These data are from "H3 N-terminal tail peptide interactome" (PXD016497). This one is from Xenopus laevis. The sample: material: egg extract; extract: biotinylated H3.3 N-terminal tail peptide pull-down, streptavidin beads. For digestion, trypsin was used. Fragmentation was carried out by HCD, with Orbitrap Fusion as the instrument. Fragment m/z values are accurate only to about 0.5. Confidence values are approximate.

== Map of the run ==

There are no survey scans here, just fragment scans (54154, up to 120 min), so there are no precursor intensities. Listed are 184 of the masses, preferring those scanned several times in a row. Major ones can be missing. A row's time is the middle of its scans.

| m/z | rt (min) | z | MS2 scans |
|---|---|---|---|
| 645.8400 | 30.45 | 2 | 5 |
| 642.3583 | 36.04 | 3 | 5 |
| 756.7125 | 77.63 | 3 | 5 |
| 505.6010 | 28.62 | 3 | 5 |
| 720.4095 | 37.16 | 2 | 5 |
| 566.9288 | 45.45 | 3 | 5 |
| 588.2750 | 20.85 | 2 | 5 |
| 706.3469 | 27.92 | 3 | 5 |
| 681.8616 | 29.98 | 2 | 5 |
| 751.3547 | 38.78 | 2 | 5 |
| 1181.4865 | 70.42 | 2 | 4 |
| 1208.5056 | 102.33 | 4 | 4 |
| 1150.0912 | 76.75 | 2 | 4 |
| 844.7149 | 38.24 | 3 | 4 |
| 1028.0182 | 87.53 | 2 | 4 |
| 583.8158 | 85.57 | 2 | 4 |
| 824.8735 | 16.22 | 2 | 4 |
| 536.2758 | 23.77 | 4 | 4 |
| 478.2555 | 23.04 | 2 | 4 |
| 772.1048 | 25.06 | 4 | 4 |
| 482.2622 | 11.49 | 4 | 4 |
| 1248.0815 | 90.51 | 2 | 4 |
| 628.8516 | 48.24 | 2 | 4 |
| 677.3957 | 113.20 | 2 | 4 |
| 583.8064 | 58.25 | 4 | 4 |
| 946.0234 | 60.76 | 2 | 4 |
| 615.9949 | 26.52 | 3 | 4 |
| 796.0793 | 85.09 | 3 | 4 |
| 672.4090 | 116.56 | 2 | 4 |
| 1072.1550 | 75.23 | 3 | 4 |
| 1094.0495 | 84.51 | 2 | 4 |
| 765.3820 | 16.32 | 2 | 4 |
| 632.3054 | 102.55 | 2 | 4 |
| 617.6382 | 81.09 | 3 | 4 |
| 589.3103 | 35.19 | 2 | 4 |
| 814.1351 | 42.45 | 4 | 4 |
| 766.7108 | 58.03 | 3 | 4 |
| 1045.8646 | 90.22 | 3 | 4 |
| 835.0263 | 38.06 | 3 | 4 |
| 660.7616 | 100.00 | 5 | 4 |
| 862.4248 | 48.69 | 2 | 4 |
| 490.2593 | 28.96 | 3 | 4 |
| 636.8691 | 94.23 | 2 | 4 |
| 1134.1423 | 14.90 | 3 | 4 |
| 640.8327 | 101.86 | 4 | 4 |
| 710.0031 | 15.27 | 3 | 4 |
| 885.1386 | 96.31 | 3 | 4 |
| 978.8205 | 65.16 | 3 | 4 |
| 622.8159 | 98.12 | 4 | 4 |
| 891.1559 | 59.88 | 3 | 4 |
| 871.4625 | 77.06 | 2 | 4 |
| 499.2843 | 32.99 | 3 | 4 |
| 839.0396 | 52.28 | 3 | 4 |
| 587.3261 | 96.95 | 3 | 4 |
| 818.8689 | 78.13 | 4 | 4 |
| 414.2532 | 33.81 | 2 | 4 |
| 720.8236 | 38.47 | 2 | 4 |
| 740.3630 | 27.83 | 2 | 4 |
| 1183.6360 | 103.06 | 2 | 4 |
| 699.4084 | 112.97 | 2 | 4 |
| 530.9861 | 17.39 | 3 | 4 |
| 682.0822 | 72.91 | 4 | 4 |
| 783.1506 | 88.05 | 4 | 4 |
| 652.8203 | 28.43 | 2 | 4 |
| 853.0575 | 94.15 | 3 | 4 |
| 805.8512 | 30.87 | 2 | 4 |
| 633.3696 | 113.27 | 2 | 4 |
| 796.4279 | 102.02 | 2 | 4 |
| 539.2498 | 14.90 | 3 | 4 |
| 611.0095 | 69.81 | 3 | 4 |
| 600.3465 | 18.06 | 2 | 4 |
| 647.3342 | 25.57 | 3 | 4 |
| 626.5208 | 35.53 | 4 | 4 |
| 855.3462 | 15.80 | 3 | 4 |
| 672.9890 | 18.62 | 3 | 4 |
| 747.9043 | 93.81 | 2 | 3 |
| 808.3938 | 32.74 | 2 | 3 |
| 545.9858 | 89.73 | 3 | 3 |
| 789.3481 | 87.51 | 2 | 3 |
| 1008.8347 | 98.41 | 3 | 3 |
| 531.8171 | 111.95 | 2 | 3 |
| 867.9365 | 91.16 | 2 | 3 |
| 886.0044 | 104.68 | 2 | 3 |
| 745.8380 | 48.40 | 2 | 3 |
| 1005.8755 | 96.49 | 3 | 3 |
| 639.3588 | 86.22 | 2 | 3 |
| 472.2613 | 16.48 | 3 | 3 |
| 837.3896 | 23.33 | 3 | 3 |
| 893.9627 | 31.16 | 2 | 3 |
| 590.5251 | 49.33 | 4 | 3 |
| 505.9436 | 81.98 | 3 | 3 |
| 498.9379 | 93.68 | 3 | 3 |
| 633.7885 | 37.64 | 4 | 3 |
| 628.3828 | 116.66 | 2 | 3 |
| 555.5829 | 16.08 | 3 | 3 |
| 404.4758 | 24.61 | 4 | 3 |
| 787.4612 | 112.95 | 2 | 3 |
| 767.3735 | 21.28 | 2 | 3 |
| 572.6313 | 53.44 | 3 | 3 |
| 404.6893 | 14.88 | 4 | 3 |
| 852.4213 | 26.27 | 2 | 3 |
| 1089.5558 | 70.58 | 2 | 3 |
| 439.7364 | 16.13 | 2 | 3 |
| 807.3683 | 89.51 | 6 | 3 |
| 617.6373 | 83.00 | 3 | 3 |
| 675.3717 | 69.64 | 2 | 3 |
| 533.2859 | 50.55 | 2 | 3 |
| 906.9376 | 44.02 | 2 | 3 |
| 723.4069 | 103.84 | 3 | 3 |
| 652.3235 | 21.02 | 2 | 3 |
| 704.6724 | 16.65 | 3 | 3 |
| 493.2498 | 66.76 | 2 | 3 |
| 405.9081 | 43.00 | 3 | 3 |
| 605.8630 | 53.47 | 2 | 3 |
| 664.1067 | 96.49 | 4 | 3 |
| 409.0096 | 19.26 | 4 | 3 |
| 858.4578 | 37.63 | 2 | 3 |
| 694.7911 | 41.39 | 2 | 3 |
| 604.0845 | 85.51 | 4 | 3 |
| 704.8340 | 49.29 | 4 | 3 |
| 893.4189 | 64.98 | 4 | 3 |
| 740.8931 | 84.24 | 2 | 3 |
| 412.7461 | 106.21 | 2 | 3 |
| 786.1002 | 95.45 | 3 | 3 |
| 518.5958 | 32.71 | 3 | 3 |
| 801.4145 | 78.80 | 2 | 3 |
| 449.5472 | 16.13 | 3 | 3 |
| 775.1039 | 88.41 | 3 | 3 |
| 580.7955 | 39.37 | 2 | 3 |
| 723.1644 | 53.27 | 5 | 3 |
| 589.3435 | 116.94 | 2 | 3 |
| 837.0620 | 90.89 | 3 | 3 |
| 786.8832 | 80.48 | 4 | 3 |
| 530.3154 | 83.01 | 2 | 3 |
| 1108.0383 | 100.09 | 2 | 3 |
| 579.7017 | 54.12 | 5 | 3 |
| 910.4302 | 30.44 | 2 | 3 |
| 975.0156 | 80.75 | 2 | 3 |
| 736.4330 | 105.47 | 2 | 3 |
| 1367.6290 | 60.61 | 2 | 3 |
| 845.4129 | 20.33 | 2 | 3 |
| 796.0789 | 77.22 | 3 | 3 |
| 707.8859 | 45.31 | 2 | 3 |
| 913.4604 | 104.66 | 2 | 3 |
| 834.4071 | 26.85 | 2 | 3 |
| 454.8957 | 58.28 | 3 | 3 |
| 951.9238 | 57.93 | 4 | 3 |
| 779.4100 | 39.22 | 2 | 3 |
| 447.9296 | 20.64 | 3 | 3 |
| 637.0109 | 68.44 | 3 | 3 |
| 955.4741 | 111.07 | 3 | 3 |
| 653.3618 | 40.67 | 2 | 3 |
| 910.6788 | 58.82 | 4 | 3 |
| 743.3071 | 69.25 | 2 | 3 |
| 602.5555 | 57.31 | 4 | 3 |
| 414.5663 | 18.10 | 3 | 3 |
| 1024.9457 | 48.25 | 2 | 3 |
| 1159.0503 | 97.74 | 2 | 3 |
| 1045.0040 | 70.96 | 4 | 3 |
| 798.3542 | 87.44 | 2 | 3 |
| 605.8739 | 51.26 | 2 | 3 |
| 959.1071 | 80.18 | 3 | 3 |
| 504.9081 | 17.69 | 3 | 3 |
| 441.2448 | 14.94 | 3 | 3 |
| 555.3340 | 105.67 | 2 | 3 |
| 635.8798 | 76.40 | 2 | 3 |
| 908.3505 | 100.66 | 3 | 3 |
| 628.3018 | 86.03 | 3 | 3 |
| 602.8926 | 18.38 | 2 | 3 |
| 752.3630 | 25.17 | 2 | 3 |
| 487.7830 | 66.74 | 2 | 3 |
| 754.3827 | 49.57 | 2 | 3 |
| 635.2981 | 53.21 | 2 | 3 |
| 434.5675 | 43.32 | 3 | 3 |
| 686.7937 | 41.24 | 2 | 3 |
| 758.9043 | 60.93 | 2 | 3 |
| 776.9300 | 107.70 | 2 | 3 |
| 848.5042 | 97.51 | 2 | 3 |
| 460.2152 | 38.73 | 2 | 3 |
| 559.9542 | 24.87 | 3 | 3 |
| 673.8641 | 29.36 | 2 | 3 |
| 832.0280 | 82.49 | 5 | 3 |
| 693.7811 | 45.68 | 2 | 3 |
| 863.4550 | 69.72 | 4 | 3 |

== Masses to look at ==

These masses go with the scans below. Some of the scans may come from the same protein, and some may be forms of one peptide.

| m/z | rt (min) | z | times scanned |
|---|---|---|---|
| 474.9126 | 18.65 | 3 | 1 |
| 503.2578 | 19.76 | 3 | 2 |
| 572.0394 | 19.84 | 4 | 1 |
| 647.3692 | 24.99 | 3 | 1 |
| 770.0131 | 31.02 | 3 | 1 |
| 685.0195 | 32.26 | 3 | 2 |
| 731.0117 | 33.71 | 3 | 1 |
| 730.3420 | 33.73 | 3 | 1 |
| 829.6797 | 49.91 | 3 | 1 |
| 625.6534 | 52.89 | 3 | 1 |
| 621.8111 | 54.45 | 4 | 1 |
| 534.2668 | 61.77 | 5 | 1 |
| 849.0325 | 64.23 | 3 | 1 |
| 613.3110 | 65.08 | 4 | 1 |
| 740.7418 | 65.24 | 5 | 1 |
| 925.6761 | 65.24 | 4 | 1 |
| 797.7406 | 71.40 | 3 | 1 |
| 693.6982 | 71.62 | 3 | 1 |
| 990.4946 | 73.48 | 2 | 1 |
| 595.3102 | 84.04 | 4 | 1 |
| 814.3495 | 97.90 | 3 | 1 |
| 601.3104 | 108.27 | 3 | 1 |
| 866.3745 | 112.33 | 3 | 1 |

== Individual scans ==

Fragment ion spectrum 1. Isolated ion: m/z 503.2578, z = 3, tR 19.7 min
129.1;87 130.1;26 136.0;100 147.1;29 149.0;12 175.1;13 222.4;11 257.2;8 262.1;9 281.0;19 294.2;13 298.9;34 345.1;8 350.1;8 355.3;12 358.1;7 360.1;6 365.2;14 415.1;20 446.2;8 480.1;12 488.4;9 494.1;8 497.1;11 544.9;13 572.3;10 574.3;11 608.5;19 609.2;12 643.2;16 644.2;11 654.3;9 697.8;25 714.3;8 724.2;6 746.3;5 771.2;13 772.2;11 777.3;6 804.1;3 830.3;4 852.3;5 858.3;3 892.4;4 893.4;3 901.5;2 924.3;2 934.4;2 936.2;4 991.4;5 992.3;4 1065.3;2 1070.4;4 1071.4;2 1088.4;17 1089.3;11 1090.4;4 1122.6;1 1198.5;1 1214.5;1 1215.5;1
Annotated peaks:
136.0	imm. Y
129.1	y1-H2O
147.1	y1
608.5	y11^2+
1088.4	y10
643.2	y5
365.2	y3
544.9	y10^2+
294.2	y2
771.2	y7
480.1	y4
574.3	b5
1089.3	y10 isotope
572.3	b10^2+
714.3	y6
358.1	y6^2+
360.1	b6-H2O^2+
777.3	b7-NH3
991.4	y9
1070.4	y10-H2O
934.4	y8
1071.4	y10-H2O isotope
1214.5	b11
1215.5	b11 isotope
Assignment: YKKPGYGAYDAFK
Assignment confidence: 0.99
Protein: Eukaryotic translation initiation factor 2 subunit 1 (eif2s1, Q7ZTK4)

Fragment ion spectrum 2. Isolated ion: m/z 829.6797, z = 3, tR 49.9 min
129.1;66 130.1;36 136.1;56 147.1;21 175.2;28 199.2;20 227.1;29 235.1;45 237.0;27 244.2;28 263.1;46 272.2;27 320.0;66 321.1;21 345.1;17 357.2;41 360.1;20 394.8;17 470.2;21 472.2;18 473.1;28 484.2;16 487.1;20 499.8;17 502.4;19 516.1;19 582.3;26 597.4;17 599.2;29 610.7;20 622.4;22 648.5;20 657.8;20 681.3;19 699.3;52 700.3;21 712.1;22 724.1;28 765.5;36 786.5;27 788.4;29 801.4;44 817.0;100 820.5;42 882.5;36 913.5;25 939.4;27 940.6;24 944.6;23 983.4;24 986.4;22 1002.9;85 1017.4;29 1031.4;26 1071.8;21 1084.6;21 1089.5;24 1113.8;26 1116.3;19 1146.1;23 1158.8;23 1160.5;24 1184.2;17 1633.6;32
Annotated peaks:
817.0	y15^2+
1002.9	y19^2+
320.0	b3
136.1	imm. Y
699.3	y6
263.1	b2
235.1	a2
244.2	y4^2+
175.2	y1
272.2	y2
786.5	y7
939.4	y17^2+
1160.5	y11
944.6	y9
1084.6	y20^2+
700.3	y6 isotope
681.3	y6-H2O
Assignment: DFGYGADEPEMDESSASPDSKPR
Assignment confidence: 0.99
Protein: Ras-related GTP-binding protein (rragc.S, Q5XGY2)

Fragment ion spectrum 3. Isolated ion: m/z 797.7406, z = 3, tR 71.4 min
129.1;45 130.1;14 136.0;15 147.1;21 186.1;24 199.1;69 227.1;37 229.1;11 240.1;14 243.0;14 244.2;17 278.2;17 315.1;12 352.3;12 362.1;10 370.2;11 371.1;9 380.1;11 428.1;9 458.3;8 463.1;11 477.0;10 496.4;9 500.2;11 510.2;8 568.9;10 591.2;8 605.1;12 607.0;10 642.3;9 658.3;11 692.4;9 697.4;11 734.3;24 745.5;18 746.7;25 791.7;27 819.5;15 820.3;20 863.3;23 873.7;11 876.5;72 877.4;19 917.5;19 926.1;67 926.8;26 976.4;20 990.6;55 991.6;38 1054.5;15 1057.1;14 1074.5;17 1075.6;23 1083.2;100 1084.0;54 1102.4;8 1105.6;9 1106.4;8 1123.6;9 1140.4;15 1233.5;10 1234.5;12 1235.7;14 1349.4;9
Annotated peaks:
1083.2	y19^2+
876.5	y15^2+
199.1	a2
926.1	y16^2+
990.6	y17^2+
129.1	y1-H2O
227.1	b2
147.1	y1
278.2	y2
1054.5	y18^2+
819.5	y14^2+
463.1	y4
658.3	b12^2+
591.2	y5
Assignment: LLGQEVNFNQATRDTIQNAMK
Assignment confidence: 0.99
Protein: Vitellogenin B1 (vtg b1, Q7SZF6)

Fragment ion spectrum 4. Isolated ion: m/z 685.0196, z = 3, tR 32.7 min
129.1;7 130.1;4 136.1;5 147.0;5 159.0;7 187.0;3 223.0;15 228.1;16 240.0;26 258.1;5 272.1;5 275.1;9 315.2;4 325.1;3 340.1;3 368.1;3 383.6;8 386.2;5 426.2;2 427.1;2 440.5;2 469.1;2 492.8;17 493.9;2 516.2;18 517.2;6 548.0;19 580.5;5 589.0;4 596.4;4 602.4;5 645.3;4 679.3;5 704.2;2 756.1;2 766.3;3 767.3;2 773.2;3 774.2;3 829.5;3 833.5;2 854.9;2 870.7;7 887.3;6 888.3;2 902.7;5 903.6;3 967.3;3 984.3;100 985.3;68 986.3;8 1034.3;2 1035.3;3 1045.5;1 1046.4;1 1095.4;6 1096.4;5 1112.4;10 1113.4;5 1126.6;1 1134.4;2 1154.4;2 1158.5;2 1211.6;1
Annotated peaks: none made
Assignment: no peptide assigned

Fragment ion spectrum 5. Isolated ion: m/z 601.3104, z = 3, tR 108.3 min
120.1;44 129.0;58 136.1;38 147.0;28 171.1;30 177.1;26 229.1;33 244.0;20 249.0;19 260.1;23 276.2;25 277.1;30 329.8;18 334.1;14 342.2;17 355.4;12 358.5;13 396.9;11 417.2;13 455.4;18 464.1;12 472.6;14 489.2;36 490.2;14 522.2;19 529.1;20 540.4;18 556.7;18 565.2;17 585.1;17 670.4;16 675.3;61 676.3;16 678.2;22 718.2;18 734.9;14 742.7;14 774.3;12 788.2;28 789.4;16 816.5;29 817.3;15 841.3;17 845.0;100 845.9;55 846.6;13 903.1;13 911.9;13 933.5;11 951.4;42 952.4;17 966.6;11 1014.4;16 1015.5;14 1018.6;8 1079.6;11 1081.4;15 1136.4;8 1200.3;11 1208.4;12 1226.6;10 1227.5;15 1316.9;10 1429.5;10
Annotated peaks:
845.0	y13^2+
675.3	y5
129.0	y1-H2O
120.1	imm. F
951.4	y7
136.1	imm. Y
489.2	y4
171.1	b2
816.5	y12^2+
147.0	y1
788.2	y6
260.1	y2
678.2	y10^2+
540.4	y8^2+
952.4	y7 isotope
676.3	y5 isotope
789.4	y6 isotope
1014.4	b8
742.7	y11^2+
490.2	y4 isotope
417.2	b7-H2O^2+
1079.6	y8
1226.6	y9
Assignment: LGFEEFKYLWDNIK
Assignment confidence: 0.99
Protein: EF-hand domain-containing protein (capns2.S, A0A974H526)

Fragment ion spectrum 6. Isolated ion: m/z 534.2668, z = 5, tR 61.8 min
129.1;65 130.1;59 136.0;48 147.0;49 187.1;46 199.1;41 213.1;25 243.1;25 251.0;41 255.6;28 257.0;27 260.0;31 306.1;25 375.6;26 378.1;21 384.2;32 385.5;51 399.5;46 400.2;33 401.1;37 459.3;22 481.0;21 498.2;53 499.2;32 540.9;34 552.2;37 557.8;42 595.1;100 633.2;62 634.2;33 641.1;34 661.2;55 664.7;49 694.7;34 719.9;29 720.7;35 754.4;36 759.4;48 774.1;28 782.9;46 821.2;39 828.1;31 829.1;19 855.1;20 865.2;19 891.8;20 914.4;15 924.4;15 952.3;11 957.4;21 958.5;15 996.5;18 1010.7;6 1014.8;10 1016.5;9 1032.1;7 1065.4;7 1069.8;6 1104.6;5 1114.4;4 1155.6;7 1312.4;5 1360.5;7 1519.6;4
Annotated peaks:
595.1	b14^3+
129.1	a1 or y1-H2O
661.2	b6
498.2	b5
147.0	y1
136.0	imm. Y
759.4	b12^2+
399.5	b7^2+
187.1	y3^2+
754.4	y6
694.7	b11^2+
384.2	b4
260.0	y2
828.1	b13^2+
719.9	b17^3+
255.6	y4^2+
243.1	a3 or y2-NH3
957.4	b15^2+
378.1	y6^2+ or b9^3+
891.8	b14^2+
996.5	y8-NH3
1519.6	y12-NH3
1114.4	b9-NH3
Assignment: RGGLNYHFWQEEHQMPFHLLK
Assignment confidence: 0.99
Protein: Vitellogenin B1 (vtg b1, Q7SZF6)

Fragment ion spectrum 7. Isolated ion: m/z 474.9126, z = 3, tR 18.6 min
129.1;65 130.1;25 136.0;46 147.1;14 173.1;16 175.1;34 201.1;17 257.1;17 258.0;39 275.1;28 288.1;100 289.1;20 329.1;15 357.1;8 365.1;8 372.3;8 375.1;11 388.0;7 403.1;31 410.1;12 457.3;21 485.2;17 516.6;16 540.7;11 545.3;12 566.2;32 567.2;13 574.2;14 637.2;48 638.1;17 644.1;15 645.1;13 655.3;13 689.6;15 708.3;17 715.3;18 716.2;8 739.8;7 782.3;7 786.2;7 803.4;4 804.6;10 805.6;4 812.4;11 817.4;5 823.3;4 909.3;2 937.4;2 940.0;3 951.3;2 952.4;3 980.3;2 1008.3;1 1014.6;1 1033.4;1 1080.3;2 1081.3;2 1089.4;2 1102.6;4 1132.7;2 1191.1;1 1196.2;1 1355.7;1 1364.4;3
Annotated peaks:
288.1	y2
637.2	y5
136.0	imm. Y
258.0	b5^2+
175.1	y1
566.2	y4
403.1	y3
715.3	b7
638.1	y5 isotope
708.3	y6
329.1	a3
644.1	b6
567.2	y4 isotope
716.2	b7 isotope
357.1	b3
786.2	b8
Assignment: VKETGEAAAYDIR
Assignment confidence: 0.99
Protein: Dehydrogenase/reductase (SDR family) member 13 L homeolog (dhrs13.L, Q640J1)

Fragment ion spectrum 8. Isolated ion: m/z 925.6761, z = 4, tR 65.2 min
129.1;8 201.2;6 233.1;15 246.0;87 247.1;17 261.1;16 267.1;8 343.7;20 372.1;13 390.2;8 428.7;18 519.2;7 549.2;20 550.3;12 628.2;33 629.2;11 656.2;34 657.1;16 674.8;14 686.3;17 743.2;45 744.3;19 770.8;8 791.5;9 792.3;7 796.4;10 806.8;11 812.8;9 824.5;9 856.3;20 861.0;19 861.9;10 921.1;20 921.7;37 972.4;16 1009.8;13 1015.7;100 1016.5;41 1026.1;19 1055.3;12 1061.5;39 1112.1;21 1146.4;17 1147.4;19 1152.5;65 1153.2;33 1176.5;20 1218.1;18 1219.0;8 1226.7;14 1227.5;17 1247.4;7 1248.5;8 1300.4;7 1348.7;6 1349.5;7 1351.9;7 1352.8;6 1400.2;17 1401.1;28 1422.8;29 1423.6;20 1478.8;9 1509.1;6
Annotated peaks:
1015.7	y29^3+
246.0	y2
1152.5	b32^3+
743.2	y7
1061.5	b20^2+
656.2	b5
628.2	a5
1422.8	b26^2+
1112.1	b21^2+
856.3	y8
343.7	y6^2+
1176.5	b22^2+
549.2	y5
921.1	p-H2O^4+
744.3	y7 isotope
1147.4	y32^3+
1026.1	b19^2+
1218.1	b23-H2O^2+
428.7	y8^2+
1227.5	b23^2+
686.3	y6
261.1	b2
657.1	b5 isotope
233.1	a2
674.8	y12^2+
372.1	b3-H2O or y7^2+
390.2	b3
792.3	b7-H2O
1247.4	y11
519.2	b4
1300.4	b24^2+
1349.5	y12 isotope
1348.7	y12
Assignment: FLEEHPGGEEVLREQAGGDATETFEDIGHSTDAR
Assignment confidence: 0.90
Protein: Cytochrome b5 (cyb5a.L, Q6DE13)

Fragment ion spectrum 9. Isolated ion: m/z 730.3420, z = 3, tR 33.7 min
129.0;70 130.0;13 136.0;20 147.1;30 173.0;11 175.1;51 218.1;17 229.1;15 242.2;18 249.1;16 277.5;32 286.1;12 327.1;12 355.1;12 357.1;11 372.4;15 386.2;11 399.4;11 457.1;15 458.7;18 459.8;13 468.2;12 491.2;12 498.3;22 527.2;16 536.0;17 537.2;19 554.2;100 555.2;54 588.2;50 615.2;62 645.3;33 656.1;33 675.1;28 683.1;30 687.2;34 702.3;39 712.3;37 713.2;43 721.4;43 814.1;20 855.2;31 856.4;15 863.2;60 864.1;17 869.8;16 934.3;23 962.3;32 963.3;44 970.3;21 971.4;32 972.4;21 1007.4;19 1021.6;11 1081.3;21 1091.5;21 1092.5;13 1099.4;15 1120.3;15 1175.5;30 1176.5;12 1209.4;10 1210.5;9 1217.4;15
Annotated peaks:
554.2	y5
863.2	b7
175.1	y1
962.3	b8
277.5	y5^2+
855.2	y8
683.1	y6
498.3	b4
970.3	y9
1091.5	b9
136.0	imm. Y
537.2	b9-H2O^2+ or y5-NH3
242.2	a2
864.1	b7 isotope
856.4	y8 isotope
457.1	y4
229.1	y4^2+
1092.5	b9 isotope
Assignment: IREVYDSVEQDGDEPGPQR
Assignment confidence: 0.99
Protein: RNA-binding protein 8A-A (rbm8a-a, Q9DF42)

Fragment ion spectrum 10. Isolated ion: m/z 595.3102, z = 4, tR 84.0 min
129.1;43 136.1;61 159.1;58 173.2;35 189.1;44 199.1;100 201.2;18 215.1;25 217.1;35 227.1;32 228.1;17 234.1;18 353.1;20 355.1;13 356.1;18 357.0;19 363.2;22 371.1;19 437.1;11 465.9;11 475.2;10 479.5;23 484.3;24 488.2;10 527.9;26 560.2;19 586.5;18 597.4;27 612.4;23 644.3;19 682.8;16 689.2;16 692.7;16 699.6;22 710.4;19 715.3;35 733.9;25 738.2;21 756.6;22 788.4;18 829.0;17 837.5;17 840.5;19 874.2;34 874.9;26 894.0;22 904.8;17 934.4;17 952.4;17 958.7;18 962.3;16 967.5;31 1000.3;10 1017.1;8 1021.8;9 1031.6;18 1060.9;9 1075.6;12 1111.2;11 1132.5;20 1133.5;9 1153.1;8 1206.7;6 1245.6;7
Annotated peaks:
199.1	a2
136.1	imm. Y
159.1	imm. W
129.1	y1-H2O
217.1	y2-NH3
715.3	b18^3+
874.2	y15^2+
227.1	b2
967.5	y16^2+
597.4	y5
484.3	y4
1132.5	y10
371.1	y3
710.4	y6
958.7	y16-H2O^2+
234.1	y2
1031.6	y9
1075.6	y18^2+
1133.5	y10 isotope
1245.6	y11
Assignment: LISEWSYDHITASYLLLHSK as its M+2 isotope
Assignment confidence: 0.99
Protein: Maternal embryonic leucine zipper kinase (melk, Q91821)

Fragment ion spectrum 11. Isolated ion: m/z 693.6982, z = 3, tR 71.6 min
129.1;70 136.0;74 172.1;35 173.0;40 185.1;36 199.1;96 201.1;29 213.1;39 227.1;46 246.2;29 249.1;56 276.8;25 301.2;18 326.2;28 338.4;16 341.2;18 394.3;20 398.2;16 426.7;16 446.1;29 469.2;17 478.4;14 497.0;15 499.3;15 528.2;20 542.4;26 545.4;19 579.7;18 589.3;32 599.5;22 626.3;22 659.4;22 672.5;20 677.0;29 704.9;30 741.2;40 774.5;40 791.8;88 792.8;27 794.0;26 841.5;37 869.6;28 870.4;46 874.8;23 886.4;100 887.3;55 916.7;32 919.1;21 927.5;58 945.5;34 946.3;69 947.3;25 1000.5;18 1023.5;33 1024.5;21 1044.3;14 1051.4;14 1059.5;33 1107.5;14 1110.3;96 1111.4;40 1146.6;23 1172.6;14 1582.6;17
Annotated peaks:
886.4	y8
199.1	a2
1110.3	y10
791.8	y14^2+
927.5	y17^2+
887.3	y8 isotope
227.1	b2
870.4	y16^2+
741.2	y13^2+
1111.4	y10 isotope
841.5	y15^2+
1023.5	y9
246.2	y2
446.1	y4
1024.5	y9 isotope
528.2	y5-NH3 or y14^3+
545.4	y5
341.2	b3
469.2	a5
1582.6	y14
398.2	b4
497.0	b5
Assignment: LLNGVTGQWSHPMLVAEAR
Assignment confidence: 0.99
Protein: Vitellogenin B1 (vtg b1, Q7SZF6)

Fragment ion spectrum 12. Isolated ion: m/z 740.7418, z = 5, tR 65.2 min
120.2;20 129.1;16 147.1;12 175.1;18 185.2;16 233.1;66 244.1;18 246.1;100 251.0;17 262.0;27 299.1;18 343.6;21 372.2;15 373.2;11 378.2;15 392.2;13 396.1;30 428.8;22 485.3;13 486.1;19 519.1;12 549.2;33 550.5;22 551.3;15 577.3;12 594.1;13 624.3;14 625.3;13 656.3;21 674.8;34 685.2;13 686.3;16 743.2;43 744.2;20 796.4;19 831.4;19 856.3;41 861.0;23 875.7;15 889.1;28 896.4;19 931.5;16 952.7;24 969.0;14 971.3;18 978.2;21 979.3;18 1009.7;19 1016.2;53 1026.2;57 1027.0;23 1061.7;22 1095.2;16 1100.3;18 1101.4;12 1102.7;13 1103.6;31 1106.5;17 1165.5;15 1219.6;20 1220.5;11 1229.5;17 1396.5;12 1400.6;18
The same neutral mass as scan 8, in a different charge state and at about the same time. The peaks in common include scan 8's y2, y5, y6, y6^2+, y7, y8, y8^2+ and y12^2+.
Annotated peaks:
246.1	y2
233.1	a2
1026.2	b19^2+
743.2	y7
856.3	y8
674.8	y12^2+
549.2	y5
1103.6	y21^2+ or b21-NH3^2+
428.8	y8^2+
1061.7	b20^2+
343.6	y6^2+
656.3	b5
744.2	y7 isotope
486.1	y9^2+
971.3	y9
175.1	y1
1100.3	y10
1229.5	y11-H2O or y23-H2O^2+
686.3	y6
624.3	y11^2+
1101.4	y10 isotope
519.1	b4
Assignment: FLEEHPGGEEVLREQAGGDATETFEDIGHSTDAR
Assignment confidence: 0.90
Protein: Cytochrome b5 (cyb5a.L, Q6DE13)

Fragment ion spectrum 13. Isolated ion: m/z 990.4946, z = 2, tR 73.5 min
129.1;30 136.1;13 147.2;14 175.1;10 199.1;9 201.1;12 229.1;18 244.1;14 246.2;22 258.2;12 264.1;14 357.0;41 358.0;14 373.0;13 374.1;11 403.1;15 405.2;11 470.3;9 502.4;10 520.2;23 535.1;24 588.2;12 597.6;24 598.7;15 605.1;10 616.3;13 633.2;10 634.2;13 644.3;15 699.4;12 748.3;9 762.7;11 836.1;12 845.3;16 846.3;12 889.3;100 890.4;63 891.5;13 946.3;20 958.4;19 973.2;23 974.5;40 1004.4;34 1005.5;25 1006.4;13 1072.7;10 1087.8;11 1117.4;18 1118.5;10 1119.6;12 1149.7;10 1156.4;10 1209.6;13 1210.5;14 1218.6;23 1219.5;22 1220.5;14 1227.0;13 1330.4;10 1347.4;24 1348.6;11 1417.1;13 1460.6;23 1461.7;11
Annotated peaks:
889.3	y9
890.4	y9 isotope
357.0	b3
1004.4	y10
129.1	y1-H2O
1005.5	y10 isotope
1347.4	y13
535.1	y5
1218.6	y12
520.2	b4
1460.6	y14
246.2	y2
1219.5	y12 isotope
958.4	b8-H2O
1117.4	y11
229.1	b2
845.3	b7-H2O
358.0	b3 isotope
634.2	y6
136.1	imm. Y
616.3	y6-H2O or b5-NH3
201.1	a2
1348.6	y13 isotope
1461.7	y14 isotope
633.2	b5
1118.5	y11 isotope
Assignment: VEQYLETIDPGTVSSDVK
Assignment confidence: 0.99
Protein: a variant or close relative of Calmodulin-regulated spectrin-associated protein 1 (camsap1, Q6IRN6)

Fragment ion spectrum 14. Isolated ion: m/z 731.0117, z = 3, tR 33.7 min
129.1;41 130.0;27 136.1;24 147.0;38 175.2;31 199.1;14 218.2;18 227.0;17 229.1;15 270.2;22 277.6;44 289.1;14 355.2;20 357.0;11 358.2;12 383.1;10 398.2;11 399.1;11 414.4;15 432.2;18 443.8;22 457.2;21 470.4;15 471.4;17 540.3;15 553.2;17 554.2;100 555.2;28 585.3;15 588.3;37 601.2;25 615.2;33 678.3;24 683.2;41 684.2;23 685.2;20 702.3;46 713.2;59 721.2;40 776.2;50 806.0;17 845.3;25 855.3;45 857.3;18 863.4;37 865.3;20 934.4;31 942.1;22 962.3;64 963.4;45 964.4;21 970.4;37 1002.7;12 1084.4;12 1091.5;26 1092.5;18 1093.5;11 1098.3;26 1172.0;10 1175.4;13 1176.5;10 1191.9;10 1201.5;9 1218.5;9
Annotated peaks:
554.2	y5
962.3	b8
776.2	b6
963.4	b8 isotope
855.3	y8
277.6	y5^2+
683.2	y6
970.4	y9
863.4	b7
175.2	y1
555.2	y5 isotope
1098.3	y10
1091.5	b9
845.3	b7-H2O
601.2	b10-H2O^2+
136.1	imm. Y
684.2	y6 isotope
270.2	b2
457.2	y4
432.2	b7^2+
1092.5	b9 isotope
229.1	y4^2+
383.1	y3-NH3
Assignment: IREVYDSVEQDGDEPGPQR as its M+2 isotope
Assignment confidence: 0.99
Protein: RNA-binding protein 8A-A (rbm8a-a, Q9DF42)

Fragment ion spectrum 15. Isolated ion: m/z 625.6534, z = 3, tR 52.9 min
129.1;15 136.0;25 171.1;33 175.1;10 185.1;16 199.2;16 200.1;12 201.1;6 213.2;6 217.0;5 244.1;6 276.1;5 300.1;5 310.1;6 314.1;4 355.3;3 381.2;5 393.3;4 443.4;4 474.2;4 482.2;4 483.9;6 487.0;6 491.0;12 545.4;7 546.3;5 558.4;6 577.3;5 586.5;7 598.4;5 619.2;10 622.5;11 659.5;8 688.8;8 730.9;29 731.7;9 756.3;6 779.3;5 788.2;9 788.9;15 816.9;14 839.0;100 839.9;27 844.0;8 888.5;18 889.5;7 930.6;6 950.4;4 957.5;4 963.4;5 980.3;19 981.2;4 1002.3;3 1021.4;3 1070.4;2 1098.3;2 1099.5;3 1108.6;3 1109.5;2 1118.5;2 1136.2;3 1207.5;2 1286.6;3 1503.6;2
Annotated peaks:
839.0	y14^2+
171.1	a2
730.9	y12^2+
888.5	y15^2+
199.2	b2
175.1	y1
788.2	y13^2+
545.4	y4
558.4	y9^2+
300.1	b3
443.4	y7^2+
Assignment: VVTDTDETELARQLER
Assignment confidence: 0.99
Protein: Eukaryotic translation initiation factor 2 subunit 1 (eif2s1, Q7ZTK4)

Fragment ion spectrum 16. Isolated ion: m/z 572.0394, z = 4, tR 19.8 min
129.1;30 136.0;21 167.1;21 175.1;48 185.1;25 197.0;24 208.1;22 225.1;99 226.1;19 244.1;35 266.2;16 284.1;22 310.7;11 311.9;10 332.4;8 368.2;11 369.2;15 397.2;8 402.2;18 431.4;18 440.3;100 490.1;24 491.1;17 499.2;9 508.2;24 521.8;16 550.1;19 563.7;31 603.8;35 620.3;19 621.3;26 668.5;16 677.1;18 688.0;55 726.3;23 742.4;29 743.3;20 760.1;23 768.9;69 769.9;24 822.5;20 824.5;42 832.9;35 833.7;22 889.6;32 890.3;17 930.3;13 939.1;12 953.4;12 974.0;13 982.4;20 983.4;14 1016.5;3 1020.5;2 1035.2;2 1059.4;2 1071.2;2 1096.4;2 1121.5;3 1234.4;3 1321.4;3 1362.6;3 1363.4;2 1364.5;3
Annotated peaks:
225.1	b2
768.9	y12^2+
688.0	y17^3+
175.1	y1
832.9	y13^2+
603.8	y9^2+
889.6	y14^2+
621.3	b6
197.0	a2
508.2	b5
490.1	b5-H2O
760.1	y12-H2O^2+
982.4	y16^2+
431.4	y6^2+
668.5	y10^2+
939.1	y15^2+
Assignment: SHPSVIQSNESEEVRQFRR
Assignment confidence: 0.99
Protein: EF-hand domain-containing protein (capns2.S, A0A974H526)

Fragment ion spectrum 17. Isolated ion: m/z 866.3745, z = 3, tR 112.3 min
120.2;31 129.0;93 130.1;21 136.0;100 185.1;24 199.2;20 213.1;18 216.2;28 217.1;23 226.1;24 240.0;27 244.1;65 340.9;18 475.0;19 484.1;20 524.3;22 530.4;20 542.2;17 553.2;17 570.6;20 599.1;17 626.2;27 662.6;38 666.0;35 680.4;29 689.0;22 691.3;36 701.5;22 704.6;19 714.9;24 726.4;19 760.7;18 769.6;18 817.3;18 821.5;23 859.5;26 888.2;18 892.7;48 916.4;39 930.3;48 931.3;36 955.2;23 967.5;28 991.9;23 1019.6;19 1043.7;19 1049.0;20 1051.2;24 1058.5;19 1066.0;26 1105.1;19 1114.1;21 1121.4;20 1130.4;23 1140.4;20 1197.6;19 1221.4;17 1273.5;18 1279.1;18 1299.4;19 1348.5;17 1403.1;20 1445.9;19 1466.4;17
Annotated peaks: none made
Assignment: no reliable match

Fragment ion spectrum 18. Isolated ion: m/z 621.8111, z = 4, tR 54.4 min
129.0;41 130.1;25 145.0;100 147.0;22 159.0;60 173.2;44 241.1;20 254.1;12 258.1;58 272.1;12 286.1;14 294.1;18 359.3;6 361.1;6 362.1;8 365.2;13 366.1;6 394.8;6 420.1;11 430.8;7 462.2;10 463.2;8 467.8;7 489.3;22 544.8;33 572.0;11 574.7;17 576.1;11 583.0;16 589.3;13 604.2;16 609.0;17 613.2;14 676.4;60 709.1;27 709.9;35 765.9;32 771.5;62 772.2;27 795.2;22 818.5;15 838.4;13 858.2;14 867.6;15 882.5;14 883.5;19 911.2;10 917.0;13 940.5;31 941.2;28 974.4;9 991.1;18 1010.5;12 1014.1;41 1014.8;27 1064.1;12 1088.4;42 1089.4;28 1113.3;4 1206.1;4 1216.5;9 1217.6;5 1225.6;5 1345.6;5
Against scan 1, this peptide measures about 976.46 Da heavier. Shared peaks include that scan's y1, y2, y3, y7, y10, y10^2+ and y11^2+.
Annotated peaks:
145.0	a2
771.5	y7
159.0	imm. W
676.4	y17^3+
173.2	b2
1088.4	y10
129.0	y1-H2O
1014.1	y17^2+
544.8	y10^2+
940.5	y16^2+
1089.4	y10 isotope
489.3	b8^2+
147.0	y1
795.2	y20^3+
294.1	y2
609.0	y11^2+
818.5	y14^2+
365.2	y3
589.3	y15^3+
462.2	y4-H2O
974.4	y9-NH3
1216.5	y11
467.8	y8^2+
359.3	b3
1217.6	y11 isotope
Assignment: TAWVFDEKYKKPGYGAYDAFK
Assignment confidence: 0.99
Protein: Eukaryotic translation initiation factor 2 subunit 1 (eif2s1, Q7ZTK4)

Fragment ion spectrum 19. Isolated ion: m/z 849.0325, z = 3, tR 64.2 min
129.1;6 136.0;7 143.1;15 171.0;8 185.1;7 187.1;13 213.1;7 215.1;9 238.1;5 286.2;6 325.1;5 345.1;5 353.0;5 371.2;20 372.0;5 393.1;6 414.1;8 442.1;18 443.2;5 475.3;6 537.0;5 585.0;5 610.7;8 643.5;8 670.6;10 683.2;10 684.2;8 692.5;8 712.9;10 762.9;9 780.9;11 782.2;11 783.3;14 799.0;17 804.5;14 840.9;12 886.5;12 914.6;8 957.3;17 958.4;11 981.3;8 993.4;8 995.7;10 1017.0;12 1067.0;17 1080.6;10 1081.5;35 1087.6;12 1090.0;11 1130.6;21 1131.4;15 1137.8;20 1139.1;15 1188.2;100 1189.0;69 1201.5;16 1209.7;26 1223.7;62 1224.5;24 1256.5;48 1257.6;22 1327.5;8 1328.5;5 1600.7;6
Annotated peaks: none made
Assignment: none found

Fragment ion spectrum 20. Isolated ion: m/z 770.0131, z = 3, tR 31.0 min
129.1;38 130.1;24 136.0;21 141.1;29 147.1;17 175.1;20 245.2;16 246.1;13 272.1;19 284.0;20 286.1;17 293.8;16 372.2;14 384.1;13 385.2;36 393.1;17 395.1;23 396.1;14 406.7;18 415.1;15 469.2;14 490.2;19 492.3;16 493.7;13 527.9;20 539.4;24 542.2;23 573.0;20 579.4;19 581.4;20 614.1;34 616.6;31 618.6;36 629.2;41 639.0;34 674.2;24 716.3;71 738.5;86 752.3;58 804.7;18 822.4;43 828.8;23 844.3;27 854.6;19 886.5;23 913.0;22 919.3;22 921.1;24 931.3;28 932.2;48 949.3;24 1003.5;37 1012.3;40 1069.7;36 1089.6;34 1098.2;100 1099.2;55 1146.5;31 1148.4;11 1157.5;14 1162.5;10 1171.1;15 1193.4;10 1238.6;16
Annotated peaks:
1098.2	y20^2+
716.3	y6
629.2	y5
1012.3	y18^2+
1069.7	y19^2+
1089.6	y10
1146.5	y11
931.3	y8
844.3	y7
395.1	y3
542.2	y4
919.3	y16^2+
136.0	imm. Y
175.1	y1
854.6	y15^2+
286.1	b3
1162.5	b10
Assignment: IGDGEERYNQGSASQSSFYGR
Assignment confidence: 0.99
Protein: Pkp3-prov protein (pkp3.L, Q6DF93)

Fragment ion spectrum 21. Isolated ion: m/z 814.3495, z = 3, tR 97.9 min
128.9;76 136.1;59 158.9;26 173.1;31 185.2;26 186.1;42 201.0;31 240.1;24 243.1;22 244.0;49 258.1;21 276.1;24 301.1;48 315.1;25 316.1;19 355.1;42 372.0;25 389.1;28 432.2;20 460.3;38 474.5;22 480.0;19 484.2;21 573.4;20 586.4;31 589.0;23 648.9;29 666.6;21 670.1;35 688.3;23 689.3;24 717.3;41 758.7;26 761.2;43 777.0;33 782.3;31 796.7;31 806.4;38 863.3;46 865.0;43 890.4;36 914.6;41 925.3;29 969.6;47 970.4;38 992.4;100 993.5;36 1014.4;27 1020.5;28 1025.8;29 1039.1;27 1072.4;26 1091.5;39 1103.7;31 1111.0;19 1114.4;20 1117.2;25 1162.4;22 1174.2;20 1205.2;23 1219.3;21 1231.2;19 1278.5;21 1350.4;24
Annotated peaks:
992.4	y9
301.1	b3
863.3	y8
186.1	b2
1091.5	y10
460.3	y4
993.5	y9 isotope
389.1	y3
276.1	y2
1350.4	b12
689.3	y6
1162.4	y11
666.6	b12-H2O^2+
258.1	y2-H2O
432.2	b4
Assignment: NADMSEEMQQDAVECATQALEK
Assignment confidence: 0.99
Protein: Dynein light chain (dynll1.S, Q6NTS8)

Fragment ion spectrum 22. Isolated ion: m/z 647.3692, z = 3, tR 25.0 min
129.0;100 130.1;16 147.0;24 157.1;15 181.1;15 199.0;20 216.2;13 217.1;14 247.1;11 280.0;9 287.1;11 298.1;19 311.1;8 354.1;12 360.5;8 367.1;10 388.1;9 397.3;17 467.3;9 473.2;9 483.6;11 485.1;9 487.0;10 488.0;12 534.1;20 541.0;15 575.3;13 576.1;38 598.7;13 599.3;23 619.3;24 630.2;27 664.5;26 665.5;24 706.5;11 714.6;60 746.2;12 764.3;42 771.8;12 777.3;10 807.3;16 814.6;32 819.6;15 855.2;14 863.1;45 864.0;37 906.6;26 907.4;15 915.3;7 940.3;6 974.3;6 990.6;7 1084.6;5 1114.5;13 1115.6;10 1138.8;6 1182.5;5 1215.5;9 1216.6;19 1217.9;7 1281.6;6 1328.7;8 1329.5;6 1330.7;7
Annotated peaks:
129.0	y1-H2O
714.6	y13^2+
863.1	y16^2+
764.3	y14^2+
576.1	y16^3+
814.6	y15^2+
906.6	y17^2+
147.0	y1
397.3	b4-NH3
157.1	b3^2+
1114.5	y10
216.2	b2
1115.6	y10 isotope
1215.5	y11
1328.7	y12
915.3	y8
Assignment: KSPTVVITAQAVRNDNVK
Assignment confidence: 0.99
Protein: Vitellogenin B1 (vtg b1, Q7SZF6)

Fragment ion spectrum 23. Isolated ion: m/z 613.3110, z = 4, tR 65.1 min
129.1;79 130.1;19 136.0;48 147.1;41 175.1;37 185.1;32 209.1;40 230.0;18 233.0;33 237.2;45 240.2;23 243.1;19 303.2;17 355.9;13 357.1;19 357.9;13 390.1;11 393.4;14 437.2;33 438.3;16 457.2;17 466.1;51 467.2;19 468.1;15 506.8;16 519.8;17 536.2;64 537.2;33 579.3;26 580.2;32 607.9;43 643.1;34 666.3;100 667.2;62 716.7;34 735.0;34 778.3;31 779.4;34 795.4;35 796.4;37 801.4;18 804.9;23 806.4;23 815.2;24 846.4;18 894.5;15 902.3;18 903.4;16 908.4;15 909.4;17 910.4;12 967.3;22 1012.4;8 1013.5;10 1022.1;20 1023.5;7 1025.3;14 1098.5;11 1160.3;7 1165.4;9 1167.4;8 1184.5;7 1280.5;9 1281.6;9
Annotated peaks:
666.3	y5
536.2	b5
466.1	y3
136.0	imm. Y
237.2	b2
209.1	a2
175.1	y1
795.4	y6
716.7	b18^3+
643.1	b11^2+
437.2	b4
778.3	b7
579.3	y4
467.2	y3 isotope
303.2	y2
908.4	y7
1098.5	y18-H2O^2+
1280.5	y10
1281.6	y10 isotope
Assignment: HVAEVLEYTKDEQLESLYQR
Assignment confidence: 0.99
Protein: a variant or close relative of Eukaryotic translation initiation factor 2 subunit 1 (eif2s1, Q7ZTK4)

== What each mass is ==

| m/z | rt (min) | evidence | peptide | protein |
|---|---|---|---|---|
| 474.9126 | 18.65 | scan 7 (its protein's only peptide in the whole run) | VKETGEAAAYDIR | dhrs13.L (rests on one peptide) |
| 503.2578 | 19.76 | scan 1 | YKKPGYGAYDAFK | eif2s1 |
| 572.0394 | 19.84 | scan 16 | SHPSVIQSNESEEVRQFRR | capns2.S |
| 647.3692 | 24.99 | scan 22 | KSPTVVITAQAVRNDNVK | vtg b1 |
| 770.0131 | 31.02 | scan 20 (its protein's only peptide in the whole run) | IGDGEERYNQGSASQSSFYGR | pkp3.L (rests on one peptide) |
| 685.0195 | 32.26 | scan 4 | unlabelled | - |
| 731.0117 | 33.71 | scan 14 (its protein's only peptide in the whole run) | IREVYDSVEQDGDEPGPQR as its M+2 isotope | rbm8a-a (rests on one peptide) |
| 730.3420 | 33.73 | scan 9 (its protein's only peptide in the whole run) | IREVYDSVEQDGDEPGPQR | rbm8a-a (rests on one peptide) |
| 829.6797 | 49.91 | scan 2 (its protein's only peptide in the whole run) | DFGYGADEPEMDESSASPDSKPR | rragc.S (rests on one peptide) |
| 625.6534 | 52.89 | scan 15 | VVTDTDETELARQLER | eif2s1 |
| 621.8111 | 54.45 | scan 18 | TAWVFDEKYKKPGYGAYDAFK | eif2s1 |
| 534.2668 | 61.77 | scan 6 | RGGLNYHFWQEEHQMPFHLLK | vtg b1 |
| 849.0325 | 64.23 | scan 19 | unlabelled | - |
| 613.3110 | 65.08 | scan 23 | HVAEVLEYTKDEQLESLYQR | a variant or close relative of eif2s1 |
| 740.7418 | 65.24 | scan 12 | FLEEHPGGEEVLREQAGGDATETFEDIGHSTDAR | cyb5a.L |
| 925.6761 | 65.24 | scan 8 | FLEEHPGGEEVLREQAGGDATETFEDIGHSTDAR | cyb5a.L |
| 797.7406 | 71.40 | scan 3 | LLGQEVNFNQATRDTIQNAMK | vtg b1 |
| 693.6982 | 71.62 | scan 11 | LLNGVTGQWSHPMLVAEAR | vtg b1 |
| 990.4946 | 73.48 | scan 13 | VEQYLETIDPGTVSSDVK | a variant or close relative of camsap1 |
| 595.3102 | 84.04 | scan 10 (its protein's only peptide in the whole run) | LISEWSYDHITASYLLLHSK as its M+2 isotope | melk (rests on one peptide) |
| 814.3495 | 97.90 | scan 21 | NADMSEEMQQDAVECATQALEK | dynll1.S |
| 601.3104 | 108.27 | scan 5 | LGFEEFKYLWDNIK | capns2.S |
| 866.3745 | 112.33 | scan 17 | unlabelled | - |

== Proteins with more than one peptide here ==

- Scans 1, 15, 18 and 23: 4 peptides of Eukaryotic translation initiation factor 2 subunit 1 (eif2s1, Q7ZTK4) or of its close relatives.
- Scans 3, 6, 11 and 22: 4 peptides of Vitellogenin B1 (vtg b1, Q7SZF6). These scans cover residues 282-302, 735-755, 774-792 and 1344-1361 of its 1817 residues.
- Scans 5 and 16: 2 peptides of EF-hand domain-containing protein (capns2.S, A0A974H526). These scans cover residues 54-72 and 128-141 of its 237 residues.